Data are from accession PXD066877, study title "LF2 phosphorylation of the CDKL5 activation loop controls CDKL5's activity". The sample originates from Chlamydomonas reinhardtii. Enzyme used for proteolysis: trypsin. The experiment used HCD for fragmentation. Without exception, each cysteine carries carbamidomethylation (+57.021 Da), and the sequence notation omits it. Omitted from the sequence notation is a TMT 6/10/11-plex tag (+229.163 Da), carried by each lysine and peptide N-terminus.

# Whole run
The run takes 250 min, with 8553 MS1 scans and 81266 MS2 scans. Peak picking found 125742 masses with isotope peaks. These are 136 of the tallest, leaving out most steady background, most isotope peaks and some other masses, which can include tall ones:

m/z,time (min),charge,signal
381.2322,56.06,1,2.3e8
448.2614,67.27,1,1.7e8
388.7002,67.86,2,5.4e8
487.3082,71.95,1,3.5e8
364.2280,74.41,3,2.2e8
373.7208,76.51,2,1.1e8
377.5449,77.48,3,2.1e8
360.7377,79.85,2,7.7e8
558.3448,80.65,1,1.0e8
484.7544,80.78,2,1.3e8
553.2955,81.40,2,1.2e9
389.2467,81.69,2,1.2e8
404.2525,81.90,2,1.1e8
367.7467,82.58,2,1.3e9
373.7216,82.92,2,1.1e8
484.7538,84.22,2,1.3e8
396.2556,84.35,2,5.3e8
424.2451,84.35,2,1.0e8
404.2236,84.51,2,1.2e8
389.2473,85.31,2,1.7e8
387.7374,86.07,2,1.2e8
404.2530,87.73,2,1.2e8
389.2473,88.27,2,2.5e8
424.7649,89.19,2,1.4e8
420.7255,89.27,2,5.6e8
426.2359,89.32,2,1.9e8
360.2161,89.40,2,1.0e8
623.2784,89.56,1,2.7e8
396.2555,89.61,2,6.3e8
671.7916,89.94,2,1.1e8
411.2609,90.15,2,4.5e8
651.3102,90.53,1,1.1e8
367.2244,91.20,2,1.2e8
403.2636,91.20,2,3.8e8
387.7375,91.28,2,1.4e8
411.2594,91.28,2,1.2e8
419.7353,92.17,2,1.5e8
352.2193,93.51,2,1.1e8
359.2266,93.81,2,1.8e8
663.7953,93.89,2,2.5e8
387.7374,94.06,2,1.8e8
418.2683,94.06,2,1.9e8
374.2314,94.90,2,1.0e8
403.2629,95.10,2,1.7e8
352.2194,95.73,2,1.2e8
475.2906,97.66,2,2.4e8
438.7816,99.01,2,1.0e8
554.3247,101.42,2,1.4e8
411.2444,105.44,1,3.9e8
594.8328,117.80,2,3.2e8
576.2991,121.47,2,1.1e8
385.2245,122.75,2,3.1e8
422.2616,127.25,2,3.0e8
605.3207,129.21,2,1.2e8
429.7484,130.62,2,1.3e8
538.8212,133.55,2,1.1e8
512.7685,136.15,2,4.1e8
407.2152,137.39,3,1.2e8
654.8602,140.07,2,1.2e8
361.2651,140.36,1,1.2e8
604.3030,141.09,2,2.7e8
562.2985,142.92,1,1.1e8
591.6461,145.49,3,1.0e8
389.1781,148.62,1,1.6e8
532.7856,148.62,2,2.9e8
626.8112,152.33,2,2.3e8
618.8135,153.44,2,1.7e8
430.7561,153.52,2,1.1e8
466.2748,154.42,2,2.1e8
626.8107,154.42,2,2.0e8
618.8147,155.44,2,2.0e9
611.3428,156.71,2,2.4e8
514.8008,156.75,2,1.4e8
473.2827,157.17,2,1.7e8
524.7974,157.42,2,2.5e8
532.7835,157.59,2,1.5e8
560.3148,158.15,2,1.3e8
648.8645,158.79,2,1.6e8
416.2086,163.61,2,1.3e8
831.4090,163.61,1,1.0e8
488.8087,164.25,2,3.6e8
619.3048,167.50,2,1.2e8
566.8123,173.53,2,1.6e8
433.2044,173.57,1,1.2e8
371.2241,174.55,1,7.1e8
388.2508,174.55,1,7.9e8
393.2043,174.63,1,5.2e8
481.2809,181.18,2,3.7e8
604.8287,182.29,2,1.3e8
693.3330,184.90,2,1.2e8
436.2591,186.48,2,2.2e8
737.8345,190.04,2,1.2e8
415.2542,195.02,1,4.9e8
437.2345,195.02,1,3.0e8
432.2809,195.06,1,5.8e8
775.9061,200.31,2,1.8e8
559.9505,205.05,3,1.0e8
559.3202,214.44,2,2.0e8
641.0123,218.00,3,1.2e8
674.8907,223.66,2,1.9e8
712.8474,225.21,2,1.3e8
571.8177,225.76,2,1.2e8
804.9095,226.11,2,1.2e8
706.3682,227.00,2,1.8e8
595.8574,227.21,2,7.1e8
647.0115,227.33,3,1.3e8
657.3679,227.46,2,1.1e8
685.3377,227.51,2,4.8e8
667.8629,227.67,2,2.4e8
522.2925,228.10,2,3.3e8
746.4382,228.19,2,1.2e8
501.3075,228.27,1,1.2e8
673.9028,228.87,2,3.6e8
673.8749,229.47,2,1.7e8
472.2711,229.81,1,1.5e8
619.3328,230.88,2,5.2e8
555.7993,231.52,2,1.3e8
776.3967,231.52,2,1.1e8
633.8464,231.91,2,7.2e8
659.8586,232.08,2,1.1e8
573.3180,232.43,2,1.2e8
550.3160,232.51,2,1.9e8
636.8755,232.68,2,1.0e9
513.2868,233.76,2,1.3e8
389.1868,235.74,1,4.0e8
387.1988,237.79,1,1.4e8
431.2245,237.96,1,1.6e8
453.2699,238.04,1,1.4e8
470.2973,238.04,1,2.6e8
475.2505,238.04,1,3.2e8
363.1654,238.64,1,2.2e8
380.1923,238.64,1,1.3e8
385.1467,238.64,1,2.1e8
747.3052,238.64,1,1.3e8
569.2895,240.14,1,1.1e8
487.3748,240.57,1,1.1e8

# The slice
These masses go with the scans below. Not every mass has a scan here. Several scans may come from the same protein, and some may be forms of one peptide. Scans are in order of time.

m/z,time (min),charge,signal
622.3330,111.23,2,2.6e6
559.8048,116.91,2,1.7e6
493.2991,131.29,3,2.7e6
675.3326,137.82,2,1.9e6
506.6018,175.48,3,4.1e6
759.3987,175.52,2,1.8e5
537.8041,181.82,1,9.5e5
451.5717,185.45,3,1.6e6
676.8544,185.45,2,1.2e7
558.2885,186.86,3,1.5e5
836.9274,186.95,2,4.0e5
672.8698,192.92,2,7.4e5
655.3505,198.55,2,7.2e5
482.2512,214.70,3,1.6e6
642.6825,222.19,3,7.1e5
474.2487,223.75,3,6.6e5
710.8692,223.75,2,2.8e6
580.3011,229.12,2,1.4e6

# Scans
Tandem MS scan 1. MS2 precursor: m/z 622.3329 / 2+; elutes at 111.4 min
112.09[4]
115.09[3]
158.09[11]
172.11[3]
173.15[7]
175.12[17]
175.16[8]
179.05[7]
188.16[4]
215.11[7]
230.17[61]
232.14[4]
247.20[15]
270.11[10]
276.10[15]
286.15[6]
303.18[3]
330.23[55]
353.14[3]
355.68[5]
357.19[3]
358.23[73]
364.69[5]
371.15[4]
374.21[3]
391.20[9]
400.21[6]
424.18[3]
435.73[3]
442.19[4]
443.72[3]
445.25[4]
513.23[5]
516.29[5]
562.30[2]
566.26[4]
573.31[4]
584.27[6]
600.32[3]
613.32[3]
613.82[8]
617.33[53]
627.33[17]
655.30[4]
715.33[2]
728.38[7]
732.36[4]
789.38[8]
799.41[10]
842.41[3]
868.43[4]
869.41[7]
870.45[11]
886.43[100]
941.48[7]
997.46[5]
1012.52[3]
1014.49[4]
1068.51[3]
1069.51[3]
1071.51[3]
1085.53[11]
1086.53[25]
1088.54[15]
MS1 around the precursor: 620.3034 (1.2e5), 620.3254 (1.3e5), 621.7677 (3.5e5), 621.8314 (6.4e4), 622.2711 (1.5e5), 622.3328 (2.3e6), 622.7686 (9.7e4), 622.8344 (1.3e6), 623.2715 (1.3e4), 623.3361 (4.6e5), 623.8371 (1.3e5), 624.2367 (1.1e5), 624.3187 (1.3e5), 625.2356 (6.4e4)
Candidate peptides: {"QPGDTAAAAGR": "firm, 99%"}
From: Uncharacterized protein (CHLRE_07g317850v5, A8I6L8)
Fragment assignments:
  112.09 imm. R-NH3
  158.09 y1-NH3
  175.12 y1
  215.11 y2-NH3
  230.17 intact tag
  232.14 y2
  270.11 int. PGD
  286.15 y3-NH3
  303.18 y3
  330.23 a1
  357.19 y4-NH3
  358.23 b1
  371.15 int. PGDT
  374.21 y4
  442.19 int. PGDTA
  443.72 y10++
  445.25 y5
  513.23 int. PGDTAA
  516.29 y6
  613.32 parent-H2O++
  613.82 parent-NH3++
  617.33 y7
  627.33 b4
  715.33 y8-NH3
  728.38 b5
  732.36 y8
  789.38 y9
  799.41 b6
  868.43 y10-H2O
  869.41 y10-NH3
  870.45 b7
  886.43 y10
  941.48 b8
  1012.52 b9

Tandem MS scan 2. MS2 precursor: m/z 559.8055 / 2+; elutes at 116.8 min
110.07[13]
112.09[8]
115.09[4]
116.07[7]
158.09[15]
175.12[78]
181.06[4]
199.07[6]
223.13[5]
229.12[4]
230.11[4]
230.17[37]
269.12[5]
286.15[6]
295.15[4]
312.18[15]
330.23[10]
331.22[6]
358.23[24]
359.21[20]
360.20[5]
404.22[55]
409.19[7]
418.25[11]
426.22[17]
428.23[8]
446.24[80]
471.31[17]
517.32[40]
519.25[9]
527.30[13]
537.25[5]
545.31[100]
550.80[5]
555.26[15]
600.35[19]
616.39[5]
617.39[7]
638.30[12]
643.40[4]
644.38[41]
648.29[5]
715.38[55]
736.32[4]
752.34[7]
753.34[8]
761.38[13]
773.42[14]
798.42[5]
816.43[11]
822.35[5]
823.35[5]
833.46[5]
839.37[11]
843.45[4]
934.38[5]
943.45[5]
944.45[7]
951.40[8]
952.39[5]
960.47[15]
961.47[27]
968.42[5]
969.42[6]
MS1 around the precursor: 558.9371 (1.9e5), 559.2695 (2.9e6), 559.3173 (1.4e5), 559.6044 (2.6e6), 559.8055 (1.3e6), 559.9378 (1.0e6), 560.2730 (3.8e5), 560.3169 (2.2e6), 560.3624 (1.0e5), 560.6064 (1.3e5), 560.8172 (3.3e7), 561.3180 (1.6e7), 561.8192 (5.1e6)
Candidate peptides: {"QLEDTQR": "firm, 99%"}
From: Uncharacterized protein (CHLRE_07g317850v5, A8I6L8)
Fragment assignments:
  112.09 imm. R-NH3
  158.09 y1-NH3
  175.12 y1
  230.17 intact tag
  286.15 y2-NH3
  330.23 a1
  358.23 b1
  404.22 y3
  471.31 b2
  519.25 y4
  550.80 parent-H2O++
  600.35 b3
  648.29 y5
  715.38 b4
  761.38 y6
  798.42 b5-H2O
  816.43 b5
Likely co-fragmented peptide: ESVVESNM[Oxidation]ENHR (3+, m/z 559.27): y2 312.18, y3 426.22, b2 446.24, b3 545.31, y4 555.26, b4 644.38, b5 773.42

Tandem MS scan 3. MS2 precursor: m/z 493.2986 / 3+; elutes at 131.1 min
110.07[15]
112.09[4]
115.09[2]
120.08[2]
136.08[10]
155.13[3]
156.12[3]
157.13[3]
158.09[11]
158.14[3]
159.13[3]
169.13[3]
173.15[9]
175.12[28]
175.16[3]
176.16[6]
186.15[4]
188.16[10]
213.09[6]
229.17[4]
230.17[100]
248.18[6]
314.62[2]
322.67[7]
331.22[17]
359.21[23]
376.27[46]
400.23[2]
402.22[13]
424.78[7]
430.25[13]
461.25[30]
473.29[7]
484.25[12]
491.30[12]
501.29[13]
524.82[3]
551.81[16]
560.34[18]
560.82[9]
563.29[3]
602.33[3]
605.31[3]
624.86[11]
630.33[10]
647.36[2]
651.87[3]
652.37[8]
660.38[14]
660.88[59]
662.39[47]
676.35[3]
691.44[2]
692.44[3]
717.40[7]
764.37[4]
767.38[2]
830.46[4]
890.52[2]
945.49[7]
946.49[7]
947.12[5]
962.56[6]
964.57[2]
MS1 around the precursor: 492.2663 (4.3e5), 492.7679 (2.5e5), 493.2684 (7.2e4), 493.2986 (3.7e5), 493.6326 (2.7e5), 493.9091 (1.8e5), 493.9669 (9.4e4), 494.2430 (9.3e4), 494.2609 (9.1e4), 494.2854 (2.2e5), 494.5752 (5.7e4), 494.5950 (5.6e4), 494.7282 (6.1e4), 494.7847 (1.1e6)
Candidate peptides: {"EAAEKDK": "firm, 99%"}
From: Uncharacterized protein (CHLRE_07g317850v5, A8I6L8)
Fragment assignments:
  230.17 intact tag
  331.22 a1
  359.21 b1
  376.27 y1
  424.78 y3++
  430.25 b2
  473.29 a3
  491.30 y2
  501.29 b3
  524.82 y5++
  551.81 b6++
  560.34 y6++
  602.33 a4
  630.33 b4

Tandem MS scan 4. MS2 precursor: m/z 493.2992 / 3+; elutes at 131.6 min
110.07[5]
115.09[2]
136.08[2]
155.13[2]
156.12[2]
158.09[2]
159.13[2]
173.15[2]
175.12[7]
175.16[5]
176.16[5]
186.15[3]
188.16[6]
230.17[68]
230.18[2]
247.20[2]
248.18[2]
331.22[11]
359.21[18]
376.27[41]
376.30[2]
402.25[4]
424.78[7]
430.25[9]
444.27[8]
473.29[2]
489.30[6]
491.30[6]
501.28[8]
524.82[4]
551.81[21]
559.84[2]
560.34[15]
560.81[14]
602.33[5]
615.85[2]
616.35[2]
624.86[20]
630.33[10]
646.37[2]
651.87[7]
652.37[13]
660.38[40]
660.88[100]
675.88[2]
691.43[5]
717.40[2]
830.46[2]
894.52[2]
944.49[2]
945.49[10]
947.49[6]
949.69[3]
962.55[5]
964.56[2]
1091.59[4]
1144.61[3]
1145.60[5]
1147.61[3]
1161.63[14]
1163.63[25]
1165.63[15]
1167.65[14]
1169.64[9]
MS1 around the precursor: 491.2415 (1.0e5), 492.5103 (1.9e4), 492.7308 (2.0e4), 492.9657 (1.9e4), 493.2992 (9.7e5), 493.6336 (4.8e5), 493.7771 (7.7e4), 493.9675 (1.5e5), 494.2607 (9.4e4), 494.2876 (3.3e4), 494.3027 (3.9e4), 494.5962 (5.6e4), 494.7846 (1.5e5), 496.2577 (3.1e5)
The same precursor as scan 3. Shared peaks include that scan's b3, b4, b6++, y1, y2, y3++, y5++ and y6++.
Candidate peptides: {"EAAEKDK": "firm, 99%"}
From: Uncharacterized protein (CHLRE_07g317850v5, A8I6L8)
Fragment assignments:
  230.17 intact tag
  331.22 a1
  359.21 b1
  376.27 y1
  402.25 a2
  424.78 y3++
  430.25 b2
  473.29 a3
  489.30 y4++
  491.30 y2
  501.28 b3
  524.82 y5++
  551.81 b6++
  560.34 y6++
  602.33 a4
  630.33 b4

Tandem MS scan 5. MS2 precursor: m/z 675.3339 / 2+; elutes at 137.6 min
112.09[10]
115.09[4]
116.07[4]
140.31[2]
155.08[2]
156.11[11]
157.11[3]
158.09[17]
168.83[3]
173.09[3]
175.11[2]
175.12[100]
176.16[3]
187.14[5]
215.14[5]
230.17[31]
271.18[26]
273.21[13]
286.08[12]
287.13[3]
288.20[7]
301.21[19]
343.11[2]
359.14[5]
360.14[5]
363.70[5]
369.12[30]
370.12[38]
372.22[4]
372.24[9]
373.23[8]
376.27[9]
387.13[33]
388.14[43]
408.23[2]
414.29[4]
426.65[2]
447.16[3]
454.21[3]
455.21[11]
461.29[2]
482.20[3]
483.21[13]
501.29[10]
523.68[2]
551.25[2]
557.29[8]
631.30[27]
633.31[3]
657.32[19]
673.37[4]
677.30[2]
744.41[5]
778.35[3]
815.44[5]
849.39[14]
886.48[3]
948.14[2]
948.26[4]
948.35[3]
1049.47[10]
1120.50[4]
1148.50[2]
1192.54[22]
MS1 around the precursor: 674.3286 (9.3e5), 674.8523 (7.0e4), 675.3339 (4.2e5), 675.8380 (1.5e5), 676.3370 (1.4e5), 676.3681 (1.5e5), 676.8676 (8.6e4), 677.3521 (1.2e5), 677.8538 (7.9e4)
Candidate peptides: {"AAEATAAACER": "good, 90%"}
From: DAAF9 N-terminal domain-containing protein (CHLRE_11g467556v5, A0A2K3D7A4)
Fragment assignments:
  112.09 imm. R-NH3
  157.11 y1-H2O
  158.09 y1-NH3
  175.12 y1
  230.17 intact tag
  273.21 a1
  287.13 y2-NH3
  301.21 b1
  372.24 b2
  447.16 y3-NH3
  501.29 b3
  673.37 b5
  677.30 y6
  744.41 b6
  778.35 y7
  815.44 b7
  849.39 y8
  886.48 b8
  1049.47 y10

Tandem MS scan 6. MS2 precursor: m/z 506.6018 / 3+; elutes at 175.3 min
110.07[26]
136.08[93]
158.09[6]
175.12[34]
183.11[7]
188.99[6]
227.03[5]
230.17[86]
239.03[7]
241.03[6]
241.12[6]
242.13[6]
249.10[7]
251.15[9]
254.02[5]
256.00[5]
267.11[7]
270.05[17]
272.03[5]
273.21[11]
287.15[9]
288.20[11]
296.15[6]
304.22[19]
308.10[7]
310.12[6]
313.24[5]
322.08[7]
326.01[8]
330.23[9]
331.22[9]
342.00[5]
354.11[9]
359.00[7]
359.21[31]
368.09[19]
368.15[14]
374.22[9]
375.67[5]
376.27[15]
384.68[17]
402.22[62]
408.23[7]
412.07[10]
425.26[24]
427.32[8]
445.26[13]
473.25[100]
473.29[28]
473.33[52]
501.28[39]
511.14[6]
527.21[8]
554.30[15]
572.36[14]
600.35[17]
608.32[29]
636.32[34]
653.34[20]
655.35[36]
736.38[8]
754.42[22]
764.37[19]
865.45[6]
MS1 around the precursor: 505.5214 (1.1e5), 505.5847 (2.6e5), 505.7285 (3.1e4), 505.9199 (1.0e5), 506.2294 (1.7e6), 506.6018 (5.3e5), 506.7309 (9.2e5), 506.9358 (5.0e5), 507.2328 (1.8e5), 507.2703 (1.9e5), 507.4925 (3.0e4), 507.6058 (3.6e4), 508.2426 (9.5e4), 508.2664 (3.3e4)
Candidate peptides: {"ENYQVTEHLR": "firm, 99%"}
From: Uncharacterized protein (CHLRE_07g317850v5, A8I6L8)
Fragment assignments:
  110.07 imm. H
  136.08 imm. Y
  158.09 y1-NH3
  175.12 y1
  230.17 intact tag
  249.10 int. EH-H2O
  251.15 int. HL
  267.11 int. EH
  288.20 y2
  331.22 a1
  359.21 b1
  368.15 int. TEH
  408.23 y3-NH3
  425.26 y3
  445.26 a2
  473.25 b2
  554.30 y4
  608.32 a3
  636.32 b3
  655.35 y5
  736.38 a4
  754.42 y6
  764.37 b4
  865.45 y7-NH3

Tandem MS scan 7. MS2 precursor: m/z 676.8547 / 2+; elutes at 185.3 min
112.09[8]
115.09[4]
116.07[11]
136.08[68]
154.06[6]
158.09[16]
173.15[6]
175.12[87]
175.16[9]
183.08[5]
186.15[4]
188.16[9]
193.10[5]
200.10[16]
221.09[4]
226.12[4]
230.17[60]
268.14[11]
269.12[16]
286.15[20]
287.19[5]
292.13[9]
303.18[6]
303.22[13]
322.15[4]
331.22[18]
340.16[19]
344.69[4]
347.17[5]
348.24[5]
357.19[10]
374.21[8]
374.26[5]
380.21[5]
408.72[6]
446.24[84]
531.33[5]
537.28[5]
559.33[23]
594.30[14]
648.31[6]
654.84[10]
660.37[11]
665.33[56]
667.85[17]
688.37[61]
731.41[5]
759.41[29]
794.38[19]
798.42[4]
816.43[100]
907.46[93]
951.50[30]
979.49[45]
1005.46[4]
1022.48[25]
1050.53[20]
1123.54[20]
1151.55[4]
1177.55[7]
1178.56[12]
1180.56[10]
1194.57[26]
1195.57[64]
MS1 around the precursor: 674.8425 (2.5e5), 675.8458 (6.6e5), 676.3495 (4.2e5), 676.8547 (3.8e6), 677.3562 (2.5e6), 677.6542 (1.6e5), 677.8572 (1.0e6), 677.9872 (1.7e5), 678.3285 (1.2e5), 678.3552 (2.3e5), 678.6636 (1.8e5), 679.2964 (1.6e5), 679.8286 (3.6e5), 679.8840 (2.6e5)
Candidate peptides: {"TDLEAGYAQR": "firm, 99%"}
From: Uncharacterized protein (CHLRE_07g317850v5, A8I6L8)
Fragment assignments:
  112.09 imm. R-NH3
  136.08 imm. Y
  158.09 y1-NH3
  175.12 y1
  193.10 int. GY-CO
  200.10 int. AQ
  221.09 int. GY
  230.17 intact tag
  286.15 y2-NH3
  292.13 int. AGY
  303.18 y2
  303.22 a1
  331.22 b1
  357.19 y3-NH3
  374.21 y3
  446.24 b2
  531.33 a3
  537.28 y4
  559.33 b3
  594.30 y5
  648.31 y6-NH3
  660.37 a4
  665.33 y6
  667.85 parent-H2O++
  688.37 b4
  731.41 a5
  759.41 b5
  794.38 y7
  798.42 b6-H2O
  816.43 b6
  907.46 y8
  951.50 a7
  979.49 b7
  1005.46 y9-NH3
  1022.48 y9
  1050.53 b8

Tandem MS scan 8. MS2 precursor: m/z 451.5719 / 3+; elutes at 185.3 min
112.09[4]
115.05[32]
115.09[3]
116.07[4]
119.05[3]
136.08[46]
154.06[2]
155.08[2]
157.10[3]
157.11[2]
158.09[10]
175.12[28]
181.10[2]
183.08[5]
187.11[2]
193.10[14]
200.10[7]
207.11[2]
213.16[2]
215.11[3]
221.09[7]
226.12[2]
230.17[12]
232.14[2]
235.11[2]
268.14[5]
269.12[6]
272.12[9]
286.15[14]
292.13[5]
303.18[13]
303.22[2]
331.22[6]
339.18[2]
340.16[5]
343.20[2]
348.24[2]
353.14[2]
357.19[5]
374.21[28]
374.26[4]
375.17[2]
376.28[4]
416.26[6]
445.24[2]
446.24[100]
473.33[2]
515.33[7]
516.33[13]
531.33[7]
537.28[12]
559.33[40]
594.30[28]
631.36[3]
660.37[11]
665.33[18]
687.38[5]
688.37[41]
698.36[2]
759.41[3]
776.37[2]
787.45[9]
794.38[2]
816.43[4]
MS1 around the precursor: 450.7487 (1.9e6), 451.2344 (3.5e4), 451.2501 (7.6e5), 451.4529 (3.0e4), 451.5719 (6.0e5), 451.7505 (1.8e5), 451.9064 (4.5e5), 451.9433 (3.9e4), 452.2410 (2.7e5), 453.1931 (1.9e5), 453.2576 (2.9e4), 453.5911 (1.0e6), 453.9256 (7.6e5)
The same neutral mass as scan 7, at another charge and at about the same time. Shared peaks include scan 7's b6, y1, y2, y3, y4, y5, y6 and y7.
Candidate peptides: {"TDLEAGYAQR": "firm, 99%"}
From: Uncharacterized protein (CHLRE_07g317850v5, A8I6L8)
Fragment assignments:
  112.09 imm. R-NH3
  136.08 imm. Y
  157.11 y1-H2O
  158.09 y1-NH3
  175.12 y1
  193.10 int. GY-CO
  200.10 int. AQ
  207.11 int. YA-CO
  221.09 int. GY
  230.17 intact tag
  235.11 int. YA
  286.15 y2-NH3
  292.13 int. AGY
  303.18 y2
  303.22 a1
  331.22 b1
  357.19 y3-NH3
  374.21 y3
  446.24 b2
  531.33 a3
  537.28 y4
  559.33 b3
  594.30 y5
  660.37 a4
  665.33 y6
  688.37 b4
  759.41 b5
  776.37 y7-H2O
  794.38 y7
  816.43 b6

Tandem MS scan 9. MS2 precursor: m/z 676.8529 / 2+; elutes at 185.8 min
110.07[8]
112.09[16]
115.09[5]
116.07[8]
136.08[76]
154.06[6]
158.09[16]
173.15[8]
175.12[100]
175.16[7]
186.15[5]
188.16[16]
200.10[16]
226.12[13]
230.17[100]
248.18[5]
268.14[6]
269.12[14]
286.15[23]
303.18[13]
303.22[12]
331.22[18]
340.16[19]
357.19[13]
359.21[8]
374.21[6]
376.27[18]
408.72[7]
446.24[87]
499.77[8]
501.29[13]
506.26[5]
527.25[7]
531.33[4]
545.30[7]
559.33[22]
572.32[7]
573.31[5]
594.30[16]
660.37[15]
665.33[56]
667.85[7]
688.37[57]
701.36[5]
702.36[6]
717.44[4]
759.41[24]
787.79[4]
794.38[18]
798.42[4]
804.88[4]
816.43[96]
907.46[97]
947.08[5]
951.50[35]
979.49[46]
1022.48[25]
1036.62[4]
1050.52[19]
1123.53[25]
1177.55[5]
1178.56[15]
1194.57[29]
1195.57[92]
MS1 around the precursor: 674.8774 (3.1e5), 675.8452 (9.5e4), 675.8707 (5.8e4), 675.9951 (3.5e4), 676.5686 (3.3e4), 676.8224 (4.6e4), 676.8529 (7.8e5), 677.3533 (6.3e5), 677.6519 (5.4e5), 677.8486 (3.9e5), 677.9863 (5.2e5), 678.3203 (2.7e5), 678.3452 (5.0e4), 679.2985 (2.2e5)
The same neutral mass as scan 8, at another charge. Recurring here: scan 8's b5, b6, y1, y2, y3, y5, y6 and y7.
Candidate peptides: {"TDLEAGYAQR": "firm, 99%"}
From: Uncharacterized protein (CHLRE_07g317850v5, A8I6L8)
Fragment assignments:
  112.09 imm. R-NH3
  136.08 imm. Y
  158.09 y1-NH3
  175.12 y1
  200.10 int. AQ
  230.17 intact tag
  286.15 y2-NH3
  303.18 y2
  303.22 a1
  331.22 b1
  357.19 y3-NH3
  374.21 y3
  446.24 b2
  531.33 a3
  559.33 b3
  594.30 y5
  660.37 a4
  665.33 y6
  667.85 parent-H2O++
  688.37 b4
  759.41 b5
  794.38 y7
  798.42 b6-H2O
  816.43 b6
  907.46 y8
  951.50 a7
  979.49 b7
  1022.48 y9
  1050.52 b8

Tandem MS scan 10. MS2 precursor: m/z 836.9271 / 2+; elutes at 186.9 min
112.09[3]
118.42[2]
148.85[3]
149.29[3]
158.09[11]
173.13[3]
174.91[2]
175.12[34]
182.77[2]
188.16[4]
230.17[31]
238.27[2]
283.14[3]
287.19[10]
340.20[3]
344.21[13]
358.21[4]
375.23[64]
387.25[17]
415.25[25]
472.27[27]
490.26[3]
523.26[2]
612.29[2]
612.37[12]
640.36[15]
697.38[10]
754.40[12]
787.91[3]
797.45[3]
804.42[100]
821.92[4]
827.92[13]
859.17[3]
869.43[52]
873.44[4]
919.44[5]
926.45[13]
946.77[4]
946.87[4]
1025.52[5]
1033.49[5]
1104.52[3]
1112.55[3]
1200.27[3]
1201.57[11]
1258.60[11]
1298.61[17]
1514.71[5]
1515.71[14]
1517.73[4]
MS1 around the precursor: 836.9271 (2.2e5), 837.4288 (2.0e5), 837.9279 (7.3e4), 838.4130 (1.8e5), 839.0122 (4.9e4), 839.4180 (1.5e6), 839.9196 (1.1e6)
Candidate peptides: {"GGAGPAGGN[Deamidated]GVSADSLR": "firm, 99%"}
From: Uncharacterized protein (CHLRE_12g511000v5, A8IKR6)
Fragment assignments:
  112.09 imm. R-NH3
  158.09 y1-NH3
  175.12 y1
  230.17 intact tag
  283.14 int. GAGP
  287.19 b1
  344.21 b2
  358.21 y3-NH3
  375.23 y3
  387.25 a3
  415.25 b3
  472.27 b4
  490.26 y4
  612.37 a6
  640.36 b6
  697.38 b7
  754.40 b8
  804.42 y8
  827.92 parent-H2O++
  869.43 b9
  919.44 y9
  926.45 b10
  1025.52 b11
  1033.49 y11
  1104.52 y12
  1112.55 b12
  1201.57 y13
  1258.60 y14
  1298.61 b14

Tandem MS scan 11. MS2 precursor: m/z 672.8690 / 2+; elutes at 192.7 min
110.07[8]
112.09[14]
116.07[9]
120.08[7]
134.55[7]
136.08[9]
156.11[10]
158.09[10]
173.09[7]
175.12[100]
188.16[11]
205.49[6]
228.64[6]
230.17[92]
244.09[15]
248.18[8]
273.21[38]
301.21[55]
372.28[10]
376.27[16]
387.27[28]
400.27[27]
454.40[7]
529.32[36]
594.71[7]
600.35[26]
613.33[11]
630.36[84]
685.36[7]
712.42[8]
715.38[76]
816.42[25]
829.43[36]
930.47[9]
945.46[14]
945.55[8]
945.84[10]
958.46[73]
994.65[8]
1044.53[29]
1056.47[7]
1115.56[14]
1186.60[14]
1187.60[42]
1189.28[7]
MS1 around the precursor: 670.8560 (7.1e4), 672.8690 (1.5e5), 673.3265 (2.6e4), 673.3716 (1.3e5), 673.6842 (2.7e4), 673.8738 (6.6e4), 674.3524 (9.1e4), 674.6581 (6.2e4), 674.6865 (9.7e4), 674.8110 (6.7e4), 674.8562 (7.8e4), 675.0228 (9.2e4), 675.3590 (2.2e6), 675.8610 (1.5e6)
Candidate peptides: {"AVEADNEVLR": "firm, 99%"}
From: Uncharacterized protein (CHLRE_12g511000v5, A8IKR6)
Fragment assignments:
  112.09 imm. R-NH3
  158.09 y1-NH3
  175.12 y1
  230.17 intact tag
  244.09 int. NE
  273.21 a1
  301.21 b1
  372.28 a2
  387.27 y3
  400.27 b2
  529.32 b3
  600.35 b4
  613.33 y5-NH3
  630.36 y5
  715.38 b5
  816.42 y7
  829.43 b6
  930.47 a7
  945.46 y8
  958.46 b7
  1044.53 y9

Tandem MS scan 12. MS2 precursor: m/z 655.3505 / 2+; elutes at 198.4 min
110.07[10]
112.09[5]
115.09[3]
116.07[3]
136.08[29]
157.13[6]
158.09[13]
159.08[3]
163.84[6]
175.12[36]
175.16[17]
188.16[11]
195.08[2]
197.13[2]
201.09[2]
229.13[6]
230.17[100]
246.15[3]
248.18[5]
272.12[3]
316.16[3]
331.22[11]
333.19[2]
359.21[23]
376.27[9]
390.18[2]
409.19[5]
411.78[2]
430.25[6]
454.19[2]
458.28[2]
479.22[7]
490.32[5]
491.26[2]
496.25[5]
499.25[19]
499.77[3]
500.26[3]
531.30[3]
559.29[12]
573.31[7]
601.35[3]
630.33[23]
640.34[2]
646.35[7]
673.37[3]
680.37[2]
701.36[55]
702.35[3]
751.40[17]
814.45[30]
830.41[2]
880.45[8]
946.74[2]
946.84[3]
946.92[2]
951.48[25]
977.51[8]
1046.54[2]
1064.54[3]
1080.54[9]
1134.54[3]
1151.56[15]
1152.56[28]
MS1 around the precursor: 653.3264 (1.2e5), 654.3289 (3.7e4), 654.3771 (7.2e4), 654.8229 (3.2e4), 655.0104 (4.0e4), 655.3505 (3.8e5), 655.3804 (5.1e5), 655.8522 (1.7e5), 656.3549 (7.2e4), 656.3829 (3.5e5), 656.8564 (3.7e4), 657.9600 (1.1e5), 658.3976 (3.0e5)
Candidate peptides: {"EAEAALYSAR": "firm, 99%"}
From: Uncharacterized protein (CHLRE_12g511000v5, A8IKR6)
Fragment assignments:
  112.09 imm. R-NH3
  136.08 imm. Y
  158.09 y1-NH3
  159.08 int. SA
  175.12 y1
  201.09 int. AE
  229.13 y2-NH3
  230.17 intact tag
  246.15 y2
  272.12 int. AEA
  316.16 y3-NH3
  331.22 a1
  333.19 y3
  359.21 b1
  430.25 b2
  479.22 y4-NH3
  496.25 y4
  531.30 a3
  559.29 b3
  630.33 b4
  646.35 parent-H2O++
  673.37 a5
  680.37 y6
  701.36 b5
  751.40 y7
  814.45 b6
  880.45 y8
  951.48 y9
  977.51 b7
  1064.54 b8

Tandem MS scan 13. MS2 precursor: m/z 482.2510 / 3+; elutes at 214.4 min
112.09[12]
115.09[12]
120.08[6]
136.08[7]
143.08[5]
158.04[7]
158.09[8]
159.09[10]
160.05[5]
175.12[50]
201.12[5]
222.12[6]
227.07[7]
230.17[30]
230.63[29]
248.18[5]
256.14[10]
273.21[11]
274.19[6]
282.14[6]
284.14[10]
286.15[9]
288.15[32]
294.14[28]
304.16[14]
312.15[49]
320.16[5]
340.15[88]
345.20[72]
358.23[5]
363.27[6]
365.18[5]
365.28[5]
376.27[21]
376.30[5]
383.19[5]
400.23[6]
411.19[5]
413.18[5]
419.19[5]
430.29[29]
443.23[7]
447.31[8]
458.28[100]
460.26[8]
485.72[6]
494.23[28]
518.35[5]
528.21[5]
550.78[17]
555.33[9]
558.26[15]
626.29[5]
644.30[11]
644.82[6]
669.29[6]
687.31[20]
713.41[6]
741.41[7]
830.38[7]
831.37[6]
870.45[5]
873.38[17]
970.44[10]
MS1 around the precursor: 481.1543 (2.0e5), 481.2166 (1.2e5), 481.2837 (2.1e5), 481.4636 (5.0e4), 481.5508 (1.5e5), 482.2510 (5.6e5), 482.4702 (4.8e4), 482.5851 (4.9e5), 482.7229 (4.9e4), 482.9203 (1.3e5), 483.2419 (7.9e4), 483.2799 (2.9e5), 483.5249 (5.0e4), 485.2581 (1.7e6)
Candidate peptides: {"DLPWEDRER": "firm, 99%"}
From: Uncharacterized protein (CHLRE_07g317850v5, A8I6L8)
Fragment assignments:
  112.09 imm. R-NH3
  158.09 y1-NH3
  159.09 imm. W
  175.12 y1
  222.12 y3-NH3++
  230.17 intact tag
  230.63 y3++
  256.14 int. PW-CO
  284.14 int. PW
  286.15 y2-H2O
  288.15 y4++
  304.16 y2
  345.20 b1
  413.18 int. PWE
  430.29 a2
  443.23 y3-NH3
  458.28 b2
  460.26 y3
  485.72 y7-NH3++
  494.23 y7++
  528.21 int. PWED
  550.78 y8++
  555.33 b3
  558.26 y4-NH3
  687.31 y5-NH3
  713.41 a4
  741.41 b4
  870.45 b5
  873.38 y6-NH3
  970.44 y7-NH3

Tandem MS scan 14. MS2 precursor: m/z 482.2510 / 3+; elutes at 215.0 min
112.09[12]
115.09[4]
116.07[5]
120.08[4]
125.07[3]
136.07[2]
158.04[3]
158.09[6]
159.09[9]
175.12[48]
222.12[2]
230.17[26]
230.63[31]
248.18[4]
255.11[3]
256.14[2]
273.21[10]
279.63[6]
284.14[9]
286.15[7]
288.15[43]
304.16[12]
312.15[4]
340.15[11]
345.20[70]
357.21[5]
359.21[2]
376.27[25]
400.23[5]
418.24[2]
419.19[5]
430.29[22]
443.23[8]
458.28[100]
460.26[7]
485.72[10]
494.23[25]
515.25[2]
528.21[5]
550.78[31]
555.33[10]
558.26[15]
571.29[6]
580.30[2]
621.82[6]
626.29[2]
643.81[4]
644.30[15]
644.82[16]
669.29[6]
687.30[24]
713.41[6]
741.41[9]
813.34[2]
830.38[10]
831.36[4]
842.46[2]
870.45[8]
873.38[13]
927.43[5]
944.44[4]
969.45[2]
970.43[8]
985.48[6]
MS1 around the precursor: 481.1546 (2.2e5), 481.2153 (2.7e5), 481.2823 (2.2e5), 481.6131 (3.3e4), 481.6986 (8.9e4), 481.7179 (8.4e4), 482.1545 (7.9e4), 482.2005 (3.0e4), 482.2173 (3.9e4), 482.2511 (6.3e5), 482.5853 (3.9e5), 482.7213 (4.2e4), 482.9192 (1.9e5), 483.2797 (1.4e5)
Same precursor as scan 13. Shared peaks include scan 13's b5, y1, y2, y3, y3++, y4++, y7++ and y8++.
Candidate peptides: {"DLPWEDRER": "firm, 99%"}
From: Uncharacterized protein (CHLRE_07g317850v5, A8I6L8)
Fragment assignments:
  112.09 imm. R-NH3
  158.09 y1-NH3
  159.09 imm. W
  175.12 y1
  222.12 y3-NH3++
  230.17 intact tag
  230.63 y3++
  256.14 int. PW-CO
  279.63 y4-NH3++
  284.14 int. PW
  286.15 y2-H2O
  288.15 y4++
  304.16 y2
  345.20 b1
  430.29 a2
  443.23 y3-NH3
  458.28 b2
  460.26 y3
  485.72 y7-NH3++
  494.23 y7++
  528.21 int. PWED
  550.78 y8++
  555.33 b3
  558.26 y4-NH3
  571.29 b7++
  687.30 y5-NH3
  713.41 a4
  741.41 b4
  813.34 int. PWEDRE
  842.46 a5
  870.45 b5
  873.38 y6-NH3
  969.45 y7-H2O
  970.43 y7-NH3
  985.48 b6

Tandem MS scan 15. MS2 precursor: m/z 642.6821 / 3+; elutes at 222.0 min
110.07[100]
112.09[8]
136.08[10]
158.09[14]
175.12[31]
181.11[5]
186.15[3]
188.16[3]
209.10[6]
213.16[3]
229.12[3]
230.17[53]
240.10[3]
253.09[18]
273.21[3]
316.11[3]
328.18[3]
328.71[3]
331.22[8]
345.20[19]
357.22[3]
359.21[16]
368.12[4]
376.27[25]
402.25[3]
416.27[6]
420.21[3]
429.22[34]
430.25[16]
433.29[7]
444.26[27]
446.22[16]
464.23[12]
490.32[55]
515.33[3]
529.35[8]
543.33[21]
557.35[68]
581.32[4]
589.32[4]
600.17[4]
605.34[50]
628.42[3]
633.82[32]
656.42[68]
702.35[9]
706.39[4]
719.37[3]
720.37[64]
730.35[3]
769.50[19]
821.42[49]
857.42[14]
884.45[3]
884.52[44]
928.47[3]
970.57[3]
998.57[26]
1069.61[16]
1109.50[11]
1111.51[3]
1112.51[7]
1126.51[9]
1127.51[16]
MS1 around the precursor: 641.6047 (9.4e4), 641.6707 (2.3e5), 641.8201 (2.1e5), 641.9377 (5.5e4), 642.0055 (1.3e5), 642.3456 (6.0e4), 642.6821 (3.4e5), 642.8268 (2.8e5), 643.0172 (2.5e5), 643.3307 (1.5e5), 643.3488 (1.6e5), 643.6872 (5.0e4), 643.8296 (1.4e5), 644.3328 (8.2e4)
Candidate peptides: {"DVIVIDNAHDDGGK": "firm, 99%"}
From: Ras-related protein YPTC6 (YPTC6, Q39572)
Fragment assignments:
  110.07 imm. H
  181.11 int. AH-CO
  209.10 int. AH
  213.16 int. VI
  229.12 int. ID
  230.17 intact tag
  253.09 int. HD
  328.18 int. VID
  345.20 b1
  368.12 int. HDD
  376.27 y1
  416.27 a2
  420.21 y6-H2O++
  429.22 y6++
  433.29 y2
  444.26 b2
  490.32 y3
  529.35 a3
  557.35 b3
  605.34 y4
  628.42 a4
  656.42 b4
  702.35 y5-H2O
  720.37 y5
  769.50 b5
  857.42 y6
  884.52 b6
  928.47 y7
  970.57 a7
  998.57 b7
  1069.61 b8

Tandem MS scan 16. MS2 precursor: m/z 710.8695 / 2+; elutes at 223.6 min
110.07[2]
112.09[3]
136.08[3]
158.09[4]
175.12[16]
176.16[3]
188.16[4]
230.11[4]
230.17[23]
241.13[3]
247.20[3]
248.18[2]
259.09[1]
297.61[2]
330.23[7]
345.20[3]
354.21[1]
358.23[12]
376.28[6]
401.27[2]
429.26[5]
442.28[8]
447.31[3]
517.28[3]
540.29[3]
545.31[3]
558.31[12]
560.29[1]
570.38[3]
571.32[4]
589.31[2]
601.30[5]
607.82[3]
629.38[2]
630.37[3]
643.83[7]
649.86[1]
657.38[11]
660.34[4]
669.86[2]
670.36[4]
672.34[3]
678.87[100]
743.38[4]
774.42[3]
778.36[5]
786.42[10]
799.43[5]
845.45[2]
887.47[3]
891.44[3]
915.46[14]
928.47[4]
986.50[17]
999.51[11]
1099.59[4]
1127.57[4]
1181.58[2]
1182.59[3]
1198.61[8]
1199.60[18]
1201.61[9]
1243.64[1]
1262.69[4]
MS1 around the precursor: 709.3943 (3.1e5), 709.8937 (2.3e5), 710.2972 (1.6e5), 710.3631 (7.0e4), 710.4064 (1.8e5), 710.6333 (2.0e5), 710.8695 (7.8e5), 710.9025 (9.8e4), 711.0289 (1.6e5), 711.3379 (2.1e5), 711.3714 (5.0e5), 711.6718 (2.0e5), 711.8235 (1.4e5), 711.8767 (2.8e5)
Candidate peptides: {"QAEVEEALM[Oxidation]R": "firm, 99%"}
From: Uncharacterized protein (CHLRE_07g317850v5, A8I6L8)
Fragment assignments:
  112.09 imm. R-NH3
  158.09 y1-NH3
  175.12 y1
  230.17 intact tag
  330.23 a1
  358.23 b1
  401.27 a2
  429.26 b2
  442.28 y4-CH4SO
  558.31 b3
  571.32 y5-CH4SO
  629.38 a4
  657.38 b4
  678.87 parent-CH4SO++
  786.42 b5
  799.43 y7-CH4SO
  887.47 a6
  915.46 b6
  928.47 y8-CH4SO
  986.50 b7
  999.51 y9-CH4SO
  1099.59 b8
Likely co-fragmented peptide: ASELSGAGDGEALAAPGSAGGR (3+, m/z 710.69): b3 517.28, y7 601.30, b4 630.37, y8 672.34, y9 743.38, b6 774.42, b7 845.45

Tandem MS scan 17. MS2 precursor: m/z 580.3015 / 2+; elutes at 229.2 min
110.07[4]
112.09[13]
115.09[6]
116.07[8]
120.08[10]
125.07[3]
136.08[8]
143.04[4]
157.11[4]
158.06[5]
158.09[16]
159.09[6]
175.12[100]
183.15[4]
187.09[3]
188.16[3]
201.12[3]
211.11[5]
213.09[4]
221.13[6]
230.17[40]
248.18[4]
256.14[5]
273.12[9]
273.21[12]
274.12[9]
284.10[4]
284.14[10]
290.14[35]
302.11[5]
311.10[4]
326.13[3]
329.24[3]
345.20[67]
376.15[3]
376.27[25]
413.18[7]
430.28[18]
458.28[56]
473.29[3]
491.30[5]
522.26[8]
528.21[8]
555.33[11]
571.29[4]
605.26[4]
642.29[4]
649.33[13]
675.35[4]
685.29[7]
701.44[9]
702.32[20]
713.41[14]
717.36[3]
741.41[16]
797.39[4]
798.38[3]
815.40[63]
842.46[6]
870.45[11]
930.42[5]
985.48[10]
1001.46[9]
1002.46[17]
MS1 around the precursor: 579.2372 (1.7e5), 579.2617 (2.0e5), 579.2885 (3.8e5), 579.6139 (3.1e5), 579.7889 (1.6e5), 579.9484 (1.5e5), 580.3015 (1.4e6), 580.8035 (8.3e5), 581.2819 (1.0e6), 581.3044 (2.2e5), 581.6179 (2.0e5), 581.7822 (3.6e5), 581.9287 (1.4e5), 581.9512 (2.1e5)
Compared with scan 13, the neutral mass is about 285.14 Da lighter. The peaks in common include that scan's b1, b2, b3, b4, b5 and y1.
Candidate peptides: {"DLPWEDR": "firm, 99%"}
From: Uncharacterized protein (CHLRE_07g317850v5, A8I6L8)
Fragment assignments:
  112.09 imm. R-NH3
  157.11 y1-H2O
  158.09 y1-NH3
  159.09 imm. W
  175.12 y1
  230.17 intact tag
  256.14 int. PW-CO
  273.12 y2-NH3
  284.14 int. PW
  290.14 y2
  345.20 b1
  413.18 int. PWE
  430.28 a2
  458.28 b2
  528.21 int. PWED
  555.33 b3
  571.29 parent-H2O++
  605.26 y4
  685.29 y5-NH3
  702.32 y5
  713.41 a4
  741.41 b4
  797.39 y6-H2O
  798.38 y6-NH3
  815.40 y6
  842.46 a5
  870.45 b5
  985.48 b6

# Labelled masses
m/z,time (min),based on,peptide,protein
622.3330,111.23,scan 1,QPGDTAAAAGR,Uncharacterized protein (A8I6L8)
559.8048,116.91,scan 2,QLEDTQR,Uncharacterized protein (A8I6L8)
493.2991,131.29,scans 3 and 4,EAAEKDK,Uncharacterized protein (A8I6L8)
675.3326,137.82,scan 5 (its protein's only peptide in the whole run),AAEATAAACER,DAAF9 N-terminal domain-containing protein (A0A2K3D7A4) (rests on one peptide)
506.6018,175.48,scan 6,ENYQVTEHLR,Uncharacterized protein (A8I6L8)
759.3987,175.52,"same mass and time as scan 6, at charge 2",ENYQVTEHLR,Uncharacterized protein (A8I6L8)
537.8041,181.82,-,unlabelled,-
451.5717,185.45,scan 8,TDLEAGYAQR,Uncharacterized protein (A8I6L8)
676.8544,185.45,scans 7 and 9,TDLEAGYAQR,Uncharacterized protein (A8I6L8)
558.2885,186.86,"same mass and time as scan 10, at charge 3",GGAGPAGGN[Deamidated]GVSADSLR,Uncharacterized protein (A8IKR6)
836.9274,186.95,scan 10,GGAGPAGGN[Deamidated]GVSADSLR,Uncharacterized protein (A8IKR6)
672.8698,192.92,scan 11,AVEADNEVLR,Uncharacterized protein (A8IKR6)
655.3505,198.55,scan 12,EAEAALYSAR,Uncharacterized protein (A8IKR6)
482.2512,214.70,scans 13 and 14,DLPWEDRER,Uncharacterized protein (A8I6L8)
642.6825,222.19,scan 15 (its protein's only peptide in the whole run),DVIVIDNAHDDGGK,YPTC6 (rests on one peptide)
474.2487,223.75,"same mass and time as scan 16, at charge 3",QAEVEEALM[Oxidation]R,Uncharacterized protein (A8I6L8)
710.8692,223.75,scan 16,QAEVEEALM[Oxidation]R,Uncharacterized protein (A8I6L8)
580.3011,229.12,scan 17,DLPWEDR,Uncharacterized protein (A8I6L8)

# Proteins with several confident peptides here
- Scans 1, 2, 3, 4, 6, 7, 8, 9, 13, 14, 16 and 17: 8 peptides of Uncharacterized protein (CHLRE_07g317850v5, A8I6L8). These scans cover residues 49-65, 98-104, 139-148, 251-260, 367-377 and 385-393 of its 446 residues.
- Scans 10, 11 and 12: 3 peptides of Uncharacterized protein (CHLRE_12g511000v5, A8IKR6). These scans cover residues 33-49, 113-122 and 174-183 of its 233 residues.